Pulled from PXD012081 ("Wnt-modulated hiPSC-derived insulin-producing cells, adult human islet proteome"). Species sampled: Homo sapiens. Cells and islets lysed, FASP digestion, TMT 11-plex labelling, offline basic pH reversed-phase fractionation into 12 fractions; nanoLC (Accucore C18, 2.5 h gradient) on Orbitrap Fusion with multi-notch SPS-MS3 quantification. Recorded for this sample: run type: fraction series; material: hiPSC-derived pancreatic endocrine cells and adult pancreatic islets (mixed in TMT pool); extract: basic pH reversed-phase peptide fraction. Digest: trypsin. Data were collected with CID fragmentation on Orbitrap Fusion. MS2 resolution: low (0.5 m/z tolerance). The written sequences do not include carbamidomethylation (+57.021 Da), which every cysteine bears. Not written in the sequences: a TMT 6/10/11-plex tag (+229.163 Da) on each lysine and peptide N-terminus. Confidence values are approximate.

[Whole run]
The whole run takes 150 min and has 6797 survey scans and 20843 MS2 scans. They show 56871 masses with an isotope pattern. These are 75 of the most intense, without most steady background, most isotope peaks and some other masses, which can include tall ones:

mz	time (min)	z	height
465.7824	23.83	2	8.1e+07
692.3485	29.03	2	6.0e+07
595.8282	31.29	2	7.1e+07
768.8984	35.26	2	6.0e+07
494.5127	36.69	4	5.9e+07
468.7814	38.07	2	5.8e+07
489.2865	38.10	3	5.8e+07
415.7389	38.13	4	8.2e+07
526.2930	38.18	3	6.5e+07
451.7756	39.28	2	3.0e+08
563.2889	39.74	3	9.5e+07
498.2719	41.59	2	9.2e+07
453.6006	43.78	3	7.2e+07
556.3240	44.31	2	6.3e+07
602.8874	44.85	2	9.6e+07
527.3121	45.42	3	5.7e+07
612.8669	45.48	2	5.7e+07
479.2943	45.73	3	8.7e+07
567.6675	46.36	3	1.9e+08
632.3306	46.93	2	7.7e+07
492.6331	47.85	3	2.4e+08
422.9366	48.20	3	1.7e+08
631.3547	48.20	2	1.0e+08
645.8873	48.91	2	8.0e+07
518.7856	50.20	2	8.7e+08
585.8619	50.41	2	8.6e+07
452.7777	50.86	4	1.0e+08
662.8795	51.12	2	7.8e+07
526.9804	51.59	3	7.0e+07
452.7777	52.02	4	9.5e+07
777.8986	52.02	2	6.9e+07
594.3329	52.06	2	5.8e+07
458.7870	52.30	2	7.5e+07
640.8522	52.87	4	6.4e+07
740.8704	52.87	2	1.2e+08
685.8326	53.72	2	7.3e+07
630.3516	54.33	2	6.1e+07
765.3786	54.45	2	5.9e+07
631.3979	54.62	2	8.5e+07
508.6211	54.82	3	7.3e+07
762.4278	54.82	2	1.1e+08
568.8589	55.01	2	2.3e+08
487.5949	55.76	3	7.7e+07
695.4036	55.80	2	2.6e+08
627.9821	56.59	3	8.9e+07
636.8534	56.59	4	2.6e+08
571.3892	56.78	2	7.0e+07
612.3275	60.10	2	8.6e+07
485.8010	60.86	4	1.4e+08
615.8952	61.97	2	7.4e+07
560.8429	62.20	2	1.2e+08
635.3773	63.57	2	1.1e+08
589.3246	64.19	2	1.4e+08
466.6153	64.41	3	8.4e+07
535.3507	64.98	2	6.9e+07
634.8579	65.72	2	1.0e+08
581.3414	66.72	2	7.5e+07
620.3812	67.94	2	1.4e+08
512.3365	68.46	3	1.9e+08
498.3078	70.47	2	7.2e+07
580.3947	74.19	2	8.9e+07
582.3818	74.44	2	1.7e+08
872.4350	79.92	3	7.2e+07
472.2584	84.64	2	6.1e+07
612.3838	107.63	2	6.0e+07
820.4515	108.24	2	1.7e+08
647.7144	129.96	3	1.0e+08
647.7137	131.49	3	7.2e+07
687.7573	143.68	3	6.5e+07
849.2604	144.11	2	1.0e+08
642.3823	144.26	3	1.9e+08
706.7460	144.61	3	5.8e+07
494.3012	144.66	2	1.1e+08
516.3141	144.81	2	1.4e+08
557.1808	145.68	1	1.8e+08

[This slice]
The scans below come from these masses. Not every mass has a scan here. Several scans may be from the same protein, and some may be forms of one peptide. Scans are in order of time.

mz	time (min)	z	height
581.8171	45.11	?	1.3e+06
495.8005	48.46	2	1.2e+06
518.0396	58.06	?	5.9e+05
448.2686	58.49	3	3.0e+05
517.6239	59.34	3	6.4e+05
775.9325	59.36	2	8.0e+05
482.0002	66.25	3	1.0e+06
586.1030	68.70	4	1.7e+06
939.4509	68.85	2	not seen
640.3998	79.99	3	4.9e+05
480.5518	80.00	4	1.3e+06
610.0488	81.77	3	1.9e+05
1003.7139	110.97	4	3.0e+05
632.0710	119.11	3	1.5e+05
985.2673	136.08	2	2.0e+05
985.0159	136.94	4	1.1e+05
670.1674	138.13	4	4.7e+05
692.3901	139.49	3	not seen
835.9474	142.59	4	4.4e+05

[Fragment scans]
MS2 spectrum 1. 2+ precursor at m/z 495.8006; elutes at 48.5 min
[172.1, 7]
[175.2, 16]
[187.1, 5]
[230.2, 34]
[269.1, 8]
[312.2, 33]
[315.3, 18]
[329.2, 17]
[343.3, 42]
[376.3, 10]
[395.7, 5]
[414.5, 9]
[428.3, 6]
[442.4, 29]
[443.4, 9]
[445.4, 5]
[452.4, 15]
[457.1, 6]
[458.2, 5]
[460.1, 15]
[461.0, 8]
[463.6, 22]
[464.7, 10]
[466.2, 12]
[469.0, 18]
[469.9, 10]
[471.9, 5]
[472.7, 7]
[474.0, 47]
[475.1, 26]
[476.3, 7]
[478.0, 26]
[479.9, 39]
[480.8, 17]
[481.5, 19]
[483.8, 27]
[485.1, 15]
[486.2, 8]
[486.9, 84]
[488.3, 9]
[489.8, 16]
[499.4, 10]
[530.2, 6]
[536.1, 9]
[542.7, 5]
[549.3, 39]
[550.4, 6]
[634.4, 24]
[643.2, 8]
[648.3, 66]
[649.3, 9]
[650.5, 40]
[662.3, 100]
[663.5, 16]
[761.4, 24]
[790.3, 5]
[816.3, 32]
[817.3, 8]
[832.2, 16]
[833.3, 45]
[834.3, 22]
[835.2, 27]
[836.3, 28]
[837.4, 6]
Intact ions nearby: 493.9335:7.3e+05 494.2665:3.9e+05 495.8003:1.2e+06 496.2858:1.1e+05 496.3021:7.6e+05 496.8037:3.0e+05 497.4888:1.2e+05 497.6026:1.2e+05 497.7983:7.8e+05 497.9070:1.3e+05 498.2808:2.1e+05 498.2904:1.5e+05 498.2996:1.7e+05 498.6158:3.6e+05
What each peak is:
y1: 175.2
y3: 329.2
y5: 549.3
y6: 648.3
b1: 343.3
b2: 442.4
b3: 499.4
b4: 662.3
y3-NH3: 312.2
a1: 315.3
a4: 634.4
p-H2O++: 486.9
b2 M+1: 443.4
y5 M+1: 550.4
y6 M+1: 649.3
b4 M+1: 663.5
Likeliest peptide: LVGYPGR
Confidence in the match: good
Source protein: Exostosin-2 (EXT2, Q93063)

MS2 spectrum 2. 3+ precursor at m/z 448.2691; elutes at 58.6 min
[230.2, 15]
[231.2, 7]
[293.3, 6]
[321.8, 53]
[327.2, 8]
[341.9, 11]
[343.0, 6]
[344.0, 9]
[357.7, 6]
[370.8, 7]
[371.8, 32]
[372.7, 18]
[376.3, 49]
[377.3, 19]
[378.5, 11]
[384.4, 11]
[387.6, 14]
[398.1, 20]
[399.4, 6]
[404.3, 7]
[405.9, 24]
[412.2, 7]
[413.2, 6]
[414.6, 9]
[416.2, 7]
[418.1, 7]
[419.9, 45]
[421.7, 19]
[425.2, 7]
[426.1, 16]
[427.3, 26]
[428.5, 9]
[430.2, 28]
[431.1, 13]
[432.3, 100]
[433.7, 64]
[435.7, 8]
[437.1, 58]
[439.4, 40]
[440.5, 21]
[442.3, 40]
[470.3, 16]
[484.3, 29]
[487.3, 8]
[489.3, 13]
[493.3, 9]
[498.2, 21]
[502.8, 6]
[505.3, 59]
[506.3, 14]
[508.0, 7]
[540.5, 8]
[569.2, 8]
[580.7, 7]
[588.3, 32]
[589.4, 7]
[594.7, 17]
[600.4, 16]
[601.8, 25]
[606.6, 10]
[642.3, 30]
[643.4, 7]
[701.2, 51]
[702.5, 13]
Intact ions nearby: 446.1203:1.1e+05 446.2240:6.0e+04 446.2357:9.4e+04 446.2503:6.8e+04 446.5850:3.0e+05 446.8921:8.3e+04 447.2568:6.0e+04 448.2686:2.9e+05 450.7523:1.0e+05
What each peak is:
y1: 376.3
y2: 505.3
y3: 642.3
y3++: 321.8
y6++: 493.3
b2: 489.3
b3: 588.3
b4: 701.2
b5++: 419.9
y2-H2O: 487.3
b6++ or y6-H2O++: 484.3
p-H2O+++: 442.3
y2 M+1: 506.3
b3 M+1: 589.4
y3 M+1: 643.4
Likeliest peptide: QMVLHEK
Confidence in the match: firm
Source protein: Unconventional myosin-XVIIIb (MYO18B, Q8IUG5)

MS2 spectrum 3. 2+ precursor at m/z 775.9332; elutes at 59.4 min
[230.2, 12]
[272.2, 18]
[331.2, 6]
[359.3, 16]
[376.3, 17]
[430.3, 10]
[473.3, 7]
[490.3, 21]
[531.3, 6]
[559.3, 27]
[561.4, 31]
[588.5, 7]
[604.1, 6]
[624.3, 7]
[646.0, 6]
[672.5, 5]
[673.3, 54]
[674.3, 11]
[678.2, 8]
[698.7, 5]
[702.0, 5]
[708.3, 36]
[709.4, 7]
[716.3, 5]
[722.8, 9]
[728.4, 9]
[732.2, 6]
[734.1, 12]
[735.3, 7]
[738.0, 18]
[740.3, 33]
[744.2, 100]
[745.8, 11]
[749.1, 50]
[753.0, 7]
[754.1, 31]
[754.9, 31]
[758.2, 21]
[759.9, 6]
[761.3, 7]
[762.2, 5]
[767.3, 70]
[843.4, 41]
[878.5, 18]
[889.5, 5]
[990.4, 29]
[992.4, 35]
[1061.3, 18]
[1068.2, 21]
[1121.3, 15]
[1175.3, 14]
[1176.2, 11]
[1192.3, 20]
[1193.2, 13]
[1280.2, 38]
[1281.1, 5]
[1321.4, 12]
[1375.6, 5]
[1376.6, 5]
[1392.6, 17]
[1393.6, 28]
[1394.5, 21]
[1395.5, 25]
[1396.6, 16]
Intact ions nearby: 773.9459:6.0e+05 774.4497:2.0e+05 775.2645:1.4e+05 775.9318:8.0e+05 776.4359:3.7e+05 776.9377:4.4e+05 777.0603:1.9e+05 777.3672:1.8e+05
What each peak is:
y1: 376.3
y2: 490.3
y3: 561.4
y4: 708.3
y6: 878.5
y7: 992.4
y8: 1121.3
b1: 359.3
b2: 430.3
b3: 559.3
b4: 673.3
b6: 843.4
b7: 990.4
b8: 1061.3
y2-NH3: 473.3
a1: 331.2
a3: 531.3
p-H2O++: 767.3
b4 M+1: 674.3
y4 M+1: 709.4
Likeliest peptide: EAENVAFANK
Confidence in the match: firm
Source protein: E3 ubiquitin-protein ligase RNF213 (RNF213, Q63HN8)

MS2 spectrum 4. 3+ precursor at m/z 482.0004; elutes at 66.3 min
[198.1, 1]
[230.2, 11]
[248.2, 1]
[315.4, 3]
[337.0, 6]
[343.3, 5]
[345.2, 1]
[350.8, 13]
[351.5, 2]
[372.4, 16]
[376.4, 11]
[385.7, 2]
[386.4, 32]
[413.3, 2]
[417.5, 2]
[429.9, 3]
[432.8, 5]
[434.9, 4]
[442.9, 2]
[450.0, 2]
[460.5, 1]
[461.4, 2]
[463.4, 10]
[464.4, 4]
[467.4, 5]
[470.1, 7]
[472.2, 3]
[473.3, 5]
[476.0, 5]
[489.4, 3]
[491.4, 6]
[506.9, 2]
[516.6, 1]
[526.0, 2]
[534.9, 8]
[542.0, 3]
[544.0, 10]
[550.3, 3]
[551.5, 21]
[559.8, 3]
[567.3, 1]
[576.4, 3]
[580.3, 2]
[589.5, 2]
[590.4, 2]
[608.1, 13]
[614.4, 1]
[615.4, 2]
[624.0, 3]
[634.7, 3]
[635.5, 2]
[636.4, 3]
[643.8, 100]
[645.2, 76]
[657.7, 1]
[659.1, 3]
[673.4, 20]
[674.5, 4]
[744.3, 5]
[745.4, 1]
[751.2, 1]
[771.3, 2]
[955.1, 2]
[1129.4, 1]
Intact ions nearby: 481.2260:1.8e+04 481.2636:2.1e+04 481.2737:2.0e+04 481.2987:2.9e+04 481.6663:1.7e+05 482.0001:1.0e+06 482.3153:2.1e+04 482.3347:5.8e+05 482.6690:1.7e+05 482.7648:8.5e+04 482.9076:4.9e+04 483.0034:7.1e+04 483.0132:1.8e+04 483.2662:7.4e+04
What each peak is:
y1: 376.4
y2: 463.4
y3: 576.4
y4: 673.4
y6++: 551.5
b1: 343.3
b2++: 350.8
b3++: 386.4
b4++: 434.9
b5++: 491.4
b6++: 534.9
b6-H2O++: 526.0
a1: 315.4
y2 M+1: 464.4
y4 M+1: 674.5
Likeliest peptide: IKAPLSK
Confidence in the match: firm
Source protein: 60S ribosomal export protein NMD3 (NMD3, Q96D46)

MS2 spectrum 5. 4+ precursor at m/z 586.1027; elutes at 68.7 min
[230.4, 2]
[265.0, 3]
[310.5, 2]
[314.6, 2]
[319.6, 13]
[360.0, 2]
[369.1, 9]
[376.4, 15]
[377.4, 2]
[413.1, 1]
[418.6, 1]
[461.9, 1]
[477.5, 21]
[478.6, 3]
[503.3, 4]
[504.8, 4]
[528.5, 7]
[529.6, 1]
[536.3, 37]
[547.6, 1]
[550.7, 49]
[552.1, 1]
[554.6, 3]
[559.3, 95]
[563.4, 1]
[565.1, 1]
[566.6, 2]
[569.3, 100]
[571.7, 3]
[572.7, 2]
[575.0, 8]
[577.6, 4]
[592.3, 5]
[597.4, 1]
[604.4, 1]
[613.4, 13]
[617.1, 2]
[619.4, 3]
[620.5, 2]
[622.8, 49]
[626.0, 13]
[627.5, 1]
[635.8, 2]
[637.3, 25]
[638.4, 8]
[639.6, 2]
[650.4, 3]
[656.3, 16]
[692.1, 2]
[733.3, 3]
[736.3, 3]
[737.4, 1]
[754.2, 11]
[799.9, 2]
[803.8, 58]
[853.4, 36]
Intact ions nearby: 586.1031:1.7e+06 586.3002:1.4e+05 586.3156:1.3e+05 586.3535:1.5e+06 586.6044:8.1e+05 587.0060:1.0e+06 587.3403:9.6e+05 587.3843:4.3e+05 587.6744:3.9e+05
What each peak is:
y1: 376.4
y2: 477.5
y3: 637.3
y3++: 319.6
y4: 736.3
y4++: 369.1
y12++: 799.9
b9++: 754.2
b10++: 803.8
b10+++: 536.3
b11++: 853.4
b11+++: 569.3
b12+++: 622.8
b13+++: 656.3
y3-H2O: 619.4
a1: 559.3
y1 M+1: 377.4
y2 M+1: 478.6
y3 M+1: 638.4
y4 M+1: 737.4
Likeliest peptide: KRPLETPPEVVCTK
Confidence in the match: firm
Source protein: RNA-binding protein Nova-2 (NOVA2, Q9UNW9)

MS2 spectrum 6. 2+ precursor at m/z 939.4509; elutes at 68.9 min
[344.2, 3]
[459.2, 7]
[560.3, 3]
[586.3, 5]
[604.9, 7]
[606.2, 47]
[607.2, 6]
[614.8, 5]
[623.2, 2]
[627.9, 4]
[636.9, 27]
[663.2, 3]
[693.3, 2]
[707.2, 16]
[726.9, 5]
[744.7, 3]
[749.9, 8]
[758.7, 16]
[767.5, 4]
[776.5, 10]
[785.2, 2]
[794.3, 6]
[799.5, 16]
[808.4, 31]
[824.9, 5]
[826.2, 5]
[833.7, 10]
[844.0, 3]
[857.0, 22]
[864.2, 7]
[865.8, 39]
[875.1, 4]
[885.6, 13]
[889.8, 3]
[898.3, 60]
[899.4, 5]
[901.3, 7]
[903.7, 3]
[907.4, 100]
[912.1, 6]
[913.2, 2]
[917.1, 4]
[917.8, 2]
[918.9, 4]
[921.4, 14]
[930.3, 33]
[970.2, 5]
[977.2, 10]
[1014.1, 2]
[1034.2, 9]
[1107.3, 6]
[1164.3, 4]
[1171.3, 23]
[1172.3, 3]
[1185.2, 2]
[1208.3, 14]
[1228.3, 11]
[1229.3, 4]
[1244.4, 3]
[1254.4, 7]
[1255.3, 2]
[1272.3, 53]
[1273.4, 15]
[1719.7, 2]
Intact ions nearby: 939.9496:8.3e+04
What each peak is:
y6: 707.2
y7: 844.0
y8: 901.3
y9: 1014.1
y11: 1185.2
y12: 1272.3
b5: 693.3
b7: 864.2
b8: 977.2
b9: 1034.2
b10: 1171.3
b13++: 758.7
b14++: 808.4
b15++: 865.8
y7-H2O: 826.2
a11: 1244.4
b4 or y5: 606.2
y12++ or b11++: 636.9
p-H2O++: 930.3
b10 M+1: 1172.3
y12 M+1: 1273.4
Likeliest peptide: SM[+15.9949]AASGNLGHTPFVDE
Confidence in the match: firm
Source protein: Cytochrome b-c1 complex subunit 2, mitochondrial (UQCRC2, P22695)

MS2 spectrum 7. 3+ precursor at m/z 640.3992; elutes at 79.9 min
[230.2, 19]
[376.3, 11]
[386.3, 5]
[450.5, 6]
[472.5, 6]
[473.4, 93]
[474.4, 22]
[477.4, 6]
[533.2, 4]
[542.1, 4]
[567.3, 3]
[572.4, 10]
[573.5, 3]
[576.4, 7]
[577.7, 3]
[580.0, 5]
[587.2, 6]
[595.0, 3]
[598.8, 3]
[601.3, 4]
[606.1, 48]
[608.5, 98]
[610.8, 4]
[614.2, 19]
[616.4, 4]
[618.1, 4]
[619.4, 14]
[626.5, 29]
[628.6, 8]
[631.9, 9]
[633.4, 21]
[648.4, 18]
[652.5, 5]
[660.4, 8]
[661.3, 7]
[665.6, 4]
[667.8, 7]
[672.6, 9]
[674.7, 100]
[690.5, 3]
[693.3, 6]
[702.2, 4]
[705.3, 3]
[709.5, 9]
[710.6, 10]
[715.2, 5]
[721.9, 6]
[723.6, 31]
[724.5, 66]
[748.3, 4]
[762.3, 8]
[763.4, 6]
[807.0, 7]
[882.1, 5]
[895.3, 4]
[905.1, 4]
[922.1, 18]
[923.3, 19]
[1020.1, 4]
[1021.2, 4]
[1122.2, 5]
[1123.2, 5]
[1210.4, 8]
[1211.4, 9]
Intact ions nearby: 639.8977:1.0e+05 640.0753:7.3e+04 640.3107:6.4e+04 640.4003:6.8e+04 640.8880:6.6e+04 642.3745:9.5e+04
What each peak is:
y1: 376.3
y2: 473.4
y3: 572.4
y4: 709.5
y8++: 576.4
b9++: 606.1
b10++: 674.7
b11++: 723.6
y2 M+1: 474.4
y3 M+1: 573.5
Likeliest peptide: IRPTAVTLEHVPK
Confidence in the match: good
Source protein: SUN domain-containing protein 2 (SUN2, Q9UH99)

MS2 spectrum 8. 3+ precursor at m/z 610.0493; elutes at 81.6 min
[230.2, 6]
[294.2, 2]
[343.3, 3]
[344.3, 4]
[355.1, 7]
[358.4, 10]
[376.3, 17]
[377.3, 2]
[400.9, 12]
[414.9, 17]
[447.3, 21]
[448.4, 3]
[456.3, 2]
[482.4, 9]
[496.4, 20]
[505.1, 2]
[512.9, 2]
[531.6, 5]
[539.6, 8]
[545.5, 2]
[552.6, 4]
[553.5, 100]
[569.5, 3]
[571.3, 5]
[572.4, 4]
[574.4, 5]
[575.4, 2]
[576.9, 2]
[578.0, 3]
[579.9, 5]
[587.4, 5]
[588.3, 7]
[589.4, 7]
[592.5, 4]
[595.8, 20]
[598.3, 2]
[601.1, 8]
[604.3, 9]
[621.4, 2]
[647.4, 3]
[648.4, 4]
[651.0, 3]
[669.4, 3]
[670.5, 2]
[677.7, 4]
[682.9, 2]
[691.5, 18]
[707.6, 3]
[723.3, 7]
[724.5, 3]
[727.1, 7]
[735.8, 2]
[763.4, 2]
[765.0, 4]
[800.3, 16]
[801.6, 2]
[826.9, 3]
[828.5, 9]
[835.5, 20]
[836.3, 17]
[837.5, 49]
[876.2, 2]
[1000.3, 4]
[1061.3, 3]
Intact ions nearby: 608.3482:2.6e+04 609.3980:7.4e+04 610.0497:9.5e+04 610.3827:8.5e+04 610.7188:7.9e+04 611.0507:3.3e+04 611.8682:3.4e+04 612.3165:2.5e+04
What each peak is:
y1: 376.3
y2: 447.3
y5: 837.5
y8++: 621.4
b1: 587.4
b1++: 294.2
b2++: 358.4
b3: 828.5
b3++: 414.9
b4++: 496.4
b5++: 553.5
b7++: 691.5
b8++: 727.1
b6-H2O++: 601.1
p-H2O+++: 604.3
y1 M+1: 377.3
y2 M+1: 448.4
Likeliest peptide: KQLYNIYAK
Confidence in the match: firm
Source protein: ATP-dependent Clp protease proteolytic subunit, mitochondrial (CLPP, Q16740)

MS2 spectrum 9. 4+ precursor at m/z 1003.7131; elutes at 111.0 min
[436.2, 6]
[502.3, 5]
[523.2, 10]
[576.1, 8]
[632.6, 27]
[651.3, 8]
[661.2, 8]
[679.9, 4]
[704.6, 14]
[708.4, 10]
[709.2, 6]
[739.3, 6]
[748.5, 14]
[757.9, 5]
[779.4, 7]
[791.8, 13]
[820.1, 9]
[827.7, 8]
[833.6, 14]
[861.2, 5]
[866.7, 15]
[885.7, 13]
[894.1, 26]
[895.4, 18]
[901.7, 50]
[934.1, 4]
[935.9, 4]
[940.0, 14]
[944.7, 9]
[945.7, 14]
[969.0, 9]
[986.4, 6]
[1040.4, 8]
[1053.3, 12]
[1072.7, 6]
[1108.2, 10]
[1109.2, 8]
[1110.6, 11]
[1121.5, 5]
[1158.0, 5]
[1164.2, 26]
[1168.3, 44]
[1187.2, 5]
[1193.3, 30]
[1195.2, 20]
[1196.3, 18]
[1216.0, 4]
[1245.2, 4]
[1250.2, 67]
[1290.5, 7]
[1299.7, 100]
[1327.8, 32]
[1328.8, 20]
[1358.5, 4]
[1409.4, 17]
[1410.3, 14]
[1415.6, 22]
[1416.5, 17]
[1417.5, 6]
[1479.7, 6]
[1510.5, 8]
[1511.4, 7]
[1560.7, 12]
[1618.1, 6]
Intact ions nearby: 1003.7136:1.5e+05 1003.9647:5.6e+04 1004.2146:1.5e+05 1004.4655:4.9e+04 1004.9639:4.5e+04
What each peak is:
y4: 436.2
y5: 523.2
y6: 651.3
y7: 779.4
y8: 894.1
y10: 1108.2
y11: 1195.2
y12: 1358.5
y12++: 679.9
y13: 1415.6
y13++: 708.4
y14++: 757.9
y21++: 1187.2
y22++: 1216.0
b5++: 502.3
b7++: 632.6
b9++: 704.6
b11++: 791.8
b12++: 820.1
b13++: 901.7
b14++: 944.7
b17++: 1110.6
b18++: 1168.3
b21++: 1327.8
b22++: 1409.4
y30-H2O++: 1618.1
b5-NH3: 986.4
y17-NH3++ or y17-H2O++: 945.7
b16++ or y19-H2O++: 1053.3
y10 M+1: 1109.2
y11 M+1: 1196.3
y13 M+1: 1416.5
Likeliest peptide: KATEDFLGSSSGYSSEDDYVGYSDVDQQSSSSR
Confidence in the match: firm
Source protein: SUN domain-containing protein 2 (SUN2, Q9UH99)

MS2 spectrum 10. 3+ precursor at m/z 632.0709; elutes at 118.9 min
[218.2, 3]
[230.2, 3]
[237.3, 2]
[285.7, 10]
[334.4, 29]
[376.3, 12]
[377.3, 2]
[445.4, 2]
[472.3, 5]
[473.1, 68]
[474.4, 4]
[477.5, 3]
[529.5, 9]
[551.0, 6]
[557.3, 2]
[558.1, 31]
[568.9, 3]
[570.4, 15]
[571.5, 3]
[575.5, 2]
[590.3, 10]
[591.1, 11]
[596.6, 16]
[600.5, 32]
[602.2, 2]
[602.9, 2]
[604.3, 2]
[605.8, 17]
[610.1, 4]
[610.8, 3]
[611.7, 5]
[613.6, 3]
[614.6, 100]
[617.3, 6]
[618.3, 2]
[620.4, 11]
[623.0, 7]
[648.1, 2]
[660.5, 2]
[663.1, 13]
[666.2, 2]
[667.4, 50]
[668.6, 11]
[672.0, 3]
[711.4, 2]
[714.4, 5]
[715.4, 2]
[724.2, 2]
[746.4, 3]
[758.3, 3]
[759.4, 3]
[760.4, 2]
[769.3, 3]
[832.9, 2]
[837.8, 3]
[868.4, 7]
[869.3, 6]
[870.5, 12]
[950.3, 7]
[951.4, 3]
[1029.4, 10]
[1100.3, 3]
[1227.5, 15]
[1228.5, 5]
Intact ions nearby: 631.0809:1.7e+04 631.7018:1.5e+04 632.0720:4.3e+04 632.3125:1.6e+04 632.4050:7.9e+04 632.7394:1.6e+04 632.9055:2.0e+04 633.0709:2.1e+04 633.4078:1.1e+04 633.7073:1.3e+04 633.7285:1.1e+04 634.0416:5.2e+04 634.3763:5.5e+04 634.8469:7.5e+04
What each peak is:
y1: 376.3
y2: 473.1
y3: 570.4
y3++: 285.7
y4: 667.4
y4++: 334.4
y9++: 590.3
b5++: 529.5
b6++: 558.1
b7: 1227.5
b7++: 614.6
b8++: 663.1
b9++: 711.4
b7-NH3++ or b7-H2O++: 605.8
y1 M+1: 377.3
y3 M+1: 571.5
b7 M+1: 1228.5
Likeliest peptide: EKIDIGLPPPK
Confidence in the match: firm
Source protein: Large ribosomal subunit protein mL38 (MRPL38, Q96DV4)

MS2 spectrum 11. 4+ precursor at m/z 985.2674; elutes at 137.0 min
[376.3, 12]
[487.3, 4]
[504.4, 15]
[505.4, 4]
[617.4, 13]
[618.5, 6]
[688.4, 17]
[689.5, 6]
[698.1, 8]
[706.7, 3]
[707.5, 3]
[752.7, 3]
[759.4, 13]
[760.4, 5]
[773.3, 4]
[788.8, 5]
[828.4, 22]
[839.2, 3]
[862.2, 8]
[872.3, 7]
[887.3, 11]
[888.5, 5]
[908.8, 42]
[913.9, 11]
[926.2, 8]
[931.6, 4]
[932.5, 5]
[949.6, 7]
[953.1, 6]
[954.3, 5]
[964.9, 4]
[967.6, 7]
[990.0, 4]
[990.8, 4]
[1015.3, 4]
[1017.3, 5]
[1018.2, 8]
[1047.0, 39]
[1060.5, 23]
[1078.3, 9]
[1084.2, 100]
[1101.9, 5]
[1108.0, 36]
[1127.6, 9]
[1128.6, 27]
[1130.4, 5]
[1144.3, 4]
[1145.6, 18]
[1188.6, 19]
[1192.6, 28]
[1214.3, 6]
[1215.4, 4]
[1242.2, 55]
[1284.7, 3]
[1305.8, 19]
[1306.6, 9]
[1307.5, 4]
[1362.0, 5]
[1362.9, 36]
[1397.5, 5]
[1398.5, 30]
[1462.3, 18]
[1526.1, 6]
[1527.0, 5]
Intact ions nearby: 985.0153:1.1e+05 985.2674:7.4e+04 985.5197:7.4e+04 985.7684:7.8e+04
What each peak is:
y1: 376.3
y2: 504.4
y3: 617.4
y4: 688.4
y5: 759.4
y6: 887.3
y17++: 1108.0
b8: 1284.7
b14++: 1047.0
b16++: 1192.6
b17++: 1242.2
b19++: 1362.9
b20++: 1398.5
b21++: 1462.3
b22++: 1526.1
y2-NH3: 487.3
b15++ or a7: 1128.6
y2 M+1: 505.4
y3 M+1: 618.5
y4 M+1: 689.5
y5 M+1: 760.4
y6 M+1: 888.5
Likeliest peptide: QLQEQHYQQ[+0.9840]YM[+15.9949]QQLYQVQLAQQQAALQK
Confidence in the match: speculative
Runners-up: Q[+0.9840]LQEQHYQQYM[+15.9949]QQLYQVQLAQQQAALQK, speculative; QLQEQHYQQYM[+15.9949]Q[+0.9840]QLYQVQLAQQQAALQK, speculative; QLQEQHYQ[+0.9840]QYM[+15.9949]QQLYQVQLAQQQAALQK, speculative
Localization is not certain.
Source protein: Golgi resident protein GCP60 (ACBD3, Q9H3P7), if the peptide is right

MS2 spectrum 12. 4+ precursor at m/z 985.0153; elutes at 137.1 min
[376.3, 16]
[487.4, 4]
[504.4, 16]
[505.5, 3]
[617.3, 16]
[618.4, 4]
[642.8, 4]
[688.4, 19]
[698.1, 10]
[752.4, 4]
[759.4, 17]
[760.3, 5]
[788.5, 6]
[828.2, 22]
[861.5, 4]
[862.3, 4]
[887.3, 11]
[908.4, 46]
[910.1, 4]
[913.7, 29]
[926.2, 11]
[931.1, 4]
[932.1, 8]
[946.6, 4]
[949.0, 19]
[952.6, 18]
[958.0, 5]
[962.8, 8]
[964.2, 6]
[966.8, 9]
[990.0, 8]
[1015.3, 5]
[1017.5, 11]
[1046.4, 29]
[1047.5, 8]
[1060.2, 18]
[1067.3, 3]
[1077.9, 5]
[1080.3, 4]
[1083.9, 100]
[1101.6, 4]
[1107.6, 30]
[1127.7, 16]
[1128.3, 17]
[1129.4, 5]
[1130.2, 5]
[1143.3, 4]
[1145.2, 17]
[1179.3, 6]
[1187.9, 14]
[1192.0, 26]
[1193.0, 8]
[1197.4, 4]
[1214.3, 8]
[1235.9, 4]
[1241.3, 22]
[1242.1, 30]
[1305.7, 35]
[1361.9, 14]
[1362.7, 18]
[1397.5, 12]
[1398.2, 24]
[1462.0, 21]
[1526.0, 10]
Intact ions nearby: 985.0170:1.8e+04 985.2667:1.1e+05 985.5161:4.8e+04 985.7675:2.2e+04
What each peak is:
y1: 376.3
y2: 504.4
y3: 617.3
y4: 688.4
y5: 759.4
y6: 887.3
b8++: 642.8
b10++: 788.5
b12++: 926.2
b13++: 990.0
b14++: 1046.4
b15++: 1128.3
b16++: 1192.0
b17++: 1242.1
b18++: 1305.7
b20++: 1398.2
b21++: 1462.0
b22++: 1526.0
y2-NH3: 487.4
y2 M+1: 505.5
y3 M+1: 618.4
y5 M+1: 760.3
Likeliest peptide: QLQEQHYQQYM[+15.9949]QQLYQVQLAQQQAALQK
Confidence in the match: firm
Source protein: Golgi resident protein GCP60 (ACBD3, Q9H3P7)

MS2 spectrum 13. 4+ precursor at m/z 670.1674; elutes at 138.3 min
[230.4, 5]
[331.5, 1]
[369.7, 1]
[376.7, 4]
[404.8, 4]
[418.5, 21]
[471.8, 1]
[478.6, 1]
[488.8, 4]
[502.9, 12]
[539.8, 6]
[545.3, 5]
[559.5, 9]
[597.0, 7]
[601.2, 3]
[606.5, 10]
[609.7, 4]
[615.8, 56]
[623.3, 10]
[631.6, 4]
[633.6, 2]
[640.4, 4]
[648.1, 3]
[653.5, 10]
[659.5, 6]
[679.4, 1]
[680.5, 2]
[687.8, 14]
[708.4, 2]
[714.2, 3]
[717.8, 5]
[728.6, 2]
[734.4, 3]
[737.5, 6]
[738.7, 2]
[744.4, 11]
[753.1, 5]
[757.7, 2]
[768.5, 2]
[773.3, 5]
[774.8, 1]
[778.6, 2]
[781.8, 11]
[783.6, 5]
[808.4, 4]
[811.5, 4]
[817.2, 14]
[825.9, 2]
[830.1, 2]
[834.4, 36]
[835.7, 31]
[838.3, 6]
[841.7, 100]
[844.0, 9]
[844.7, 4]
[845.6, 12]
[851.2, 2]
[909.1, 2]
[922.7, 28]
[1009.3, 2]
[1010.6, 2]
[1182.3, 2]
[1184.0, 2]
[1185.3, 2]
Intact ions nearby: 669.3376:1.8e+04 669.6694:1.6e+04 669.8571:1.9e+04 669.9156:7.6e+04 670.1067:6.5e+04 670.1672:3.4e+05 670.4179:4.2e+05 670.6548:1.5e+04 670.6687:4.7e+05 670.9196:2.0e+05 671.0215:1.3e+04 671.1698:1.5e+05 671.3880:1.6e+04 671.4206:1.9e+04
What each peak is:
y3: 640.4
y4: 737.5
y5: 834.4
y8++: 717.8
y9++: 781.8
y10++: 838.3
b3: 835.7
b3++: 418.5
b7++: 623.3
b8++: 687.8
b9++: 744.4
b10+++: 615.8
y4 M+1: 738.7
Likeliest peptide: TFKPAIQELKPPTYK
Confidence in the match: firm
Source protein: Small ribosomal subunit protein mS22 (MRPS22, P82650)

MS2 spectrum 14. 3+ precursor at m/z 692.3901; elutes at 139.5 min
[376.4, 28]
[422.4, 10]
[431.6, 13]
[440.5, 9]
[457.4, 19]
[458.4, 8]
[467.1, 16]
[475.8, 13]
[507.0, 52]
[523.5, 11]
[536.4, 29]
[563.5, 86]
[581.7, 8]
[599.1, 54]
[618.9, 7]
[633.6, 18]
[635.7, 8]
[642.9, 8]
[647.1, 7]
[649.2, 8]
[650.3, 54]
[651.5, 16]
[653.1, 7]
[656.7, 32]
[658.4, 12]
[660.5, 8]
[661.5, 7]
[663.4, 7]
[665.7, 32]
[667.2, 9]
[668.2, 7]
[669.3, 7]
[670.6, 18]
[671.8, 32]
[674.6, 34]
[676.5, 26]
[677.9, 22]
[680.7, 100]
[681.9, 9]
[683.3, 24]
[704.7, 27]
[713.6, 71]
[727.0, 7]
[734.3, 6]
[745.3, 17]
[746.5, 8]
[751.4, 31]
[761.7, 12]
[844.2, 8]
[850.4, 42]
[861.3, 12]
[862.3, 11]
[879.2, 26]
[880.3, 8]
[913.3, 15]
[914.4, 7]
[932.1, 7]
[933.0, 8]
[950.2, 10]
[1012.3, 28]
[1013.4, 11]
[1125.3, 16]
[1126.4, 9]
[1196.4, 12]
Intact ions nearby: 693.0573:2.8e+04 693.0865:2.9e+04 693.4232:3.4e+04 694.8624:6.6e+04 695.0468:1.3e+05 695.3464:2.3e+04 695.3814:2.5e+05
What each peak is:
y2: 536.4
y3: 650.3
y4: 751.4
y5: 879.2
y6++: 475.8
y8++: 581.7
y10++: 665.7
b4: 658.4
b5: 745.3
b7: 913.3
b7++: 457.4
b8++: 507.0
b9++: 563.5
b10++: 599.1
b12++: 713.6
b14++: 850.4
y4-NH3: 734.3
b13-H2O++: 761.7
y1 or y4++: 376.4
y3 M+1: 651.5
y5 M+1: 880.3
b7 M+1: 914.4
Likeliest peptide: LSDLSPAVIAQTNCK
Confidence in the match: firm
Source protein: DENN domain-containing protein 5B (DENND5B, Q6ZUT9)

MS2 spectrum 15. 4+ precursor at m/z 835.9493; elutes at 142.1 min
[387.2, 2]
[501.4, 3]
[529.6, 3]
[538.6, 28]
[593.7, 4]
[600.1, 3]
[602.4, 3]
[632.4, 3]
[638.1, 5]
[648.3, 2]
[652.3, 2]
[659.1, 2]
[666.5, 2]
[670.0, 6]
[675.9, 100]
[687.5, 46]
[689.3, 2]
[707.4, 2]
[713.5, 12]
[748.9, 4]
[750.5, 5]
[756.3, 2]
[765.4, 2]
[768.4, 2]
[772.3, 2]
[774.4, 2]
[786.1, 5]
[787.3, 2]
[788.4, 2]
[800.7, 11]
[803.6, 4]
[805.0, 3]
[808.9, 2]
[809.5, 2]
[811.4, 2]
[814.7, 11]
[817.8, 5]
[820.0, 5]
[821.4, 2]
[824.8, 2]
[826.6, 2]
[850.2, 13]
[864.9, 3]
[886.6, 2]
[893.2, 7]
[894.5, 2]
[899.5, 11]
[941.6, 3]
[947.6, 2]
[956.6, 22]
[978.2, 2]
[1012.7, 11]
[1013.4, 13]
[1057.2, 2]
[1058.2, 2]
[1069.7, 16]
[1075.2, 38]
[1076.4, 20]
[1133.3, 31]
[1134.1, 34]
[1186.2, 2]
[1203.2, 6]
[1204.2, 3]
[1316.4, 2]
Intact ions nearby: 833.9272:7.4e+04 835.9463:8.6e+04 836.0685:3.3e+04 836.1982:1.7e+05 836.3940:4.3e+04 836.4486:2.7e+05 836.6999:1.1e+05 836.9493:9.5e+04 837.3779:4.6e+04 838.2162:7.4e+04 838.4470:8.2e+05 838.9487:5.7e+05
What each peak is:
y6: 748.9
y7: 850.2
y9: 1075.2
y9++: 538.6
y10: 1203.2
b8++: 687.5
b10++: 800.7
b12++: 899.5
b13++: 956.6
b14++: 1013.4
b15++: 1069.7
b16++: 1134.1
y9-H2O: 1057.2
y9-H2O M+1: 1058.2
y9 M+1: 1076.4
y10 M+1: 1204.2
Likeliest peptide: EIPQAM[+15.9949]TKPEVVNILQPQTTM[+15.9949]NPDR
Confidence in the match: firm
Source protein: RNA-binding protein Nova-2 (NOVA2, Q9UNW9)

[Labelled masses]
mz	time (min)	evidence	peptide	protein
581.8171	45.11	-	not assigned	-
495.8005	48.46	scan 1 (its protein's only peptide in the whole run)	LVGYPGR	EXT2 (rests on one peptide)
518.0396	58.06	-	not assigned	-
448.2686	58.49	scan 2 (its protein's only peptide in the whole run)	QMVLHEK	MYO18B (rests on one peptide)
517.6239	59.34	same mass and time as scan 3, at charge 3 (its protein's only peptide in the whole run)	EAENVAFANK	RNF213 (rests on one peptide)
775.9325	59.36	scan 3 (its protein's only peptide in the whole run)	EAENVAFANK	RNF213 (rests on one peptide)
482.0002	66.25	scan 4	IKAPLSK	NMD3
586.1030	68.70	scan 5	KRPLETPPEVVCTK	NOVA2
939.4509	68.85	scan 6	SM[+15.9949]AASGNLGHTPFVDE	UQCRC2
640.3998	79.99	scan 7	IRPTAVTLEHVPK	SUN2
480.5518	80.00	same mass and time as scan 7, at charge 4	IRPTAVTLEHVPK	SUN2
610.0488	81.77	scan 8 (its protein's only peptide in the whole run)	KQLYNIYAK	CLPP (rests on one peptide)
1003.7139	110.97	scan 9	KATEDFLGSSSGYSSEDDYVGYSDVDQQSSSSR	SUN2
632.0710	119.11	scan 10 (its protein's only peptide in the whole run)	EKIDIGLPPPK	MRPL38 (rests on one peptide)
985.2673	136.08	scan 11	QLQEQHYQQ[+0.9840]YM[+15.9949]QQLYQVQLAQQQAALQK (only a guess)	ACBD3, if the peptide is right
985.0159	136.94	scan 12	QLQEQHYQQYM[+15.9949]QQLYQVQLAQQQAALQK	ACBD3
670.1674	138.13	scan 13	TFKPAIQELKPPTYK	MRPS22
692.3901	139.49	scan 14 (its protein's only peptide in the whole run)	LSDLSPAVIAQTNCK	DENND5B (rests on one peptide)
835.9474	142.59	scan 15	EIPQAM[+15.9949]TKPEVVNILQPQTTM[+15.9949]NPDR	NOVA2

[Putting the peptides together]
- Scans 5 and 15: 2 peptides of RNA-binding protein Nova-2 (NOVA2, Q9UNW9). These scans cover residues 10-23 and 105-129 of its 492 residues.
- Scans 7 and 9: 2 peptides of SUN domain-containing protein 2 (SUN2, Q9UH99). These scans cover residues 122-154 and 619-631 of its 717 residues.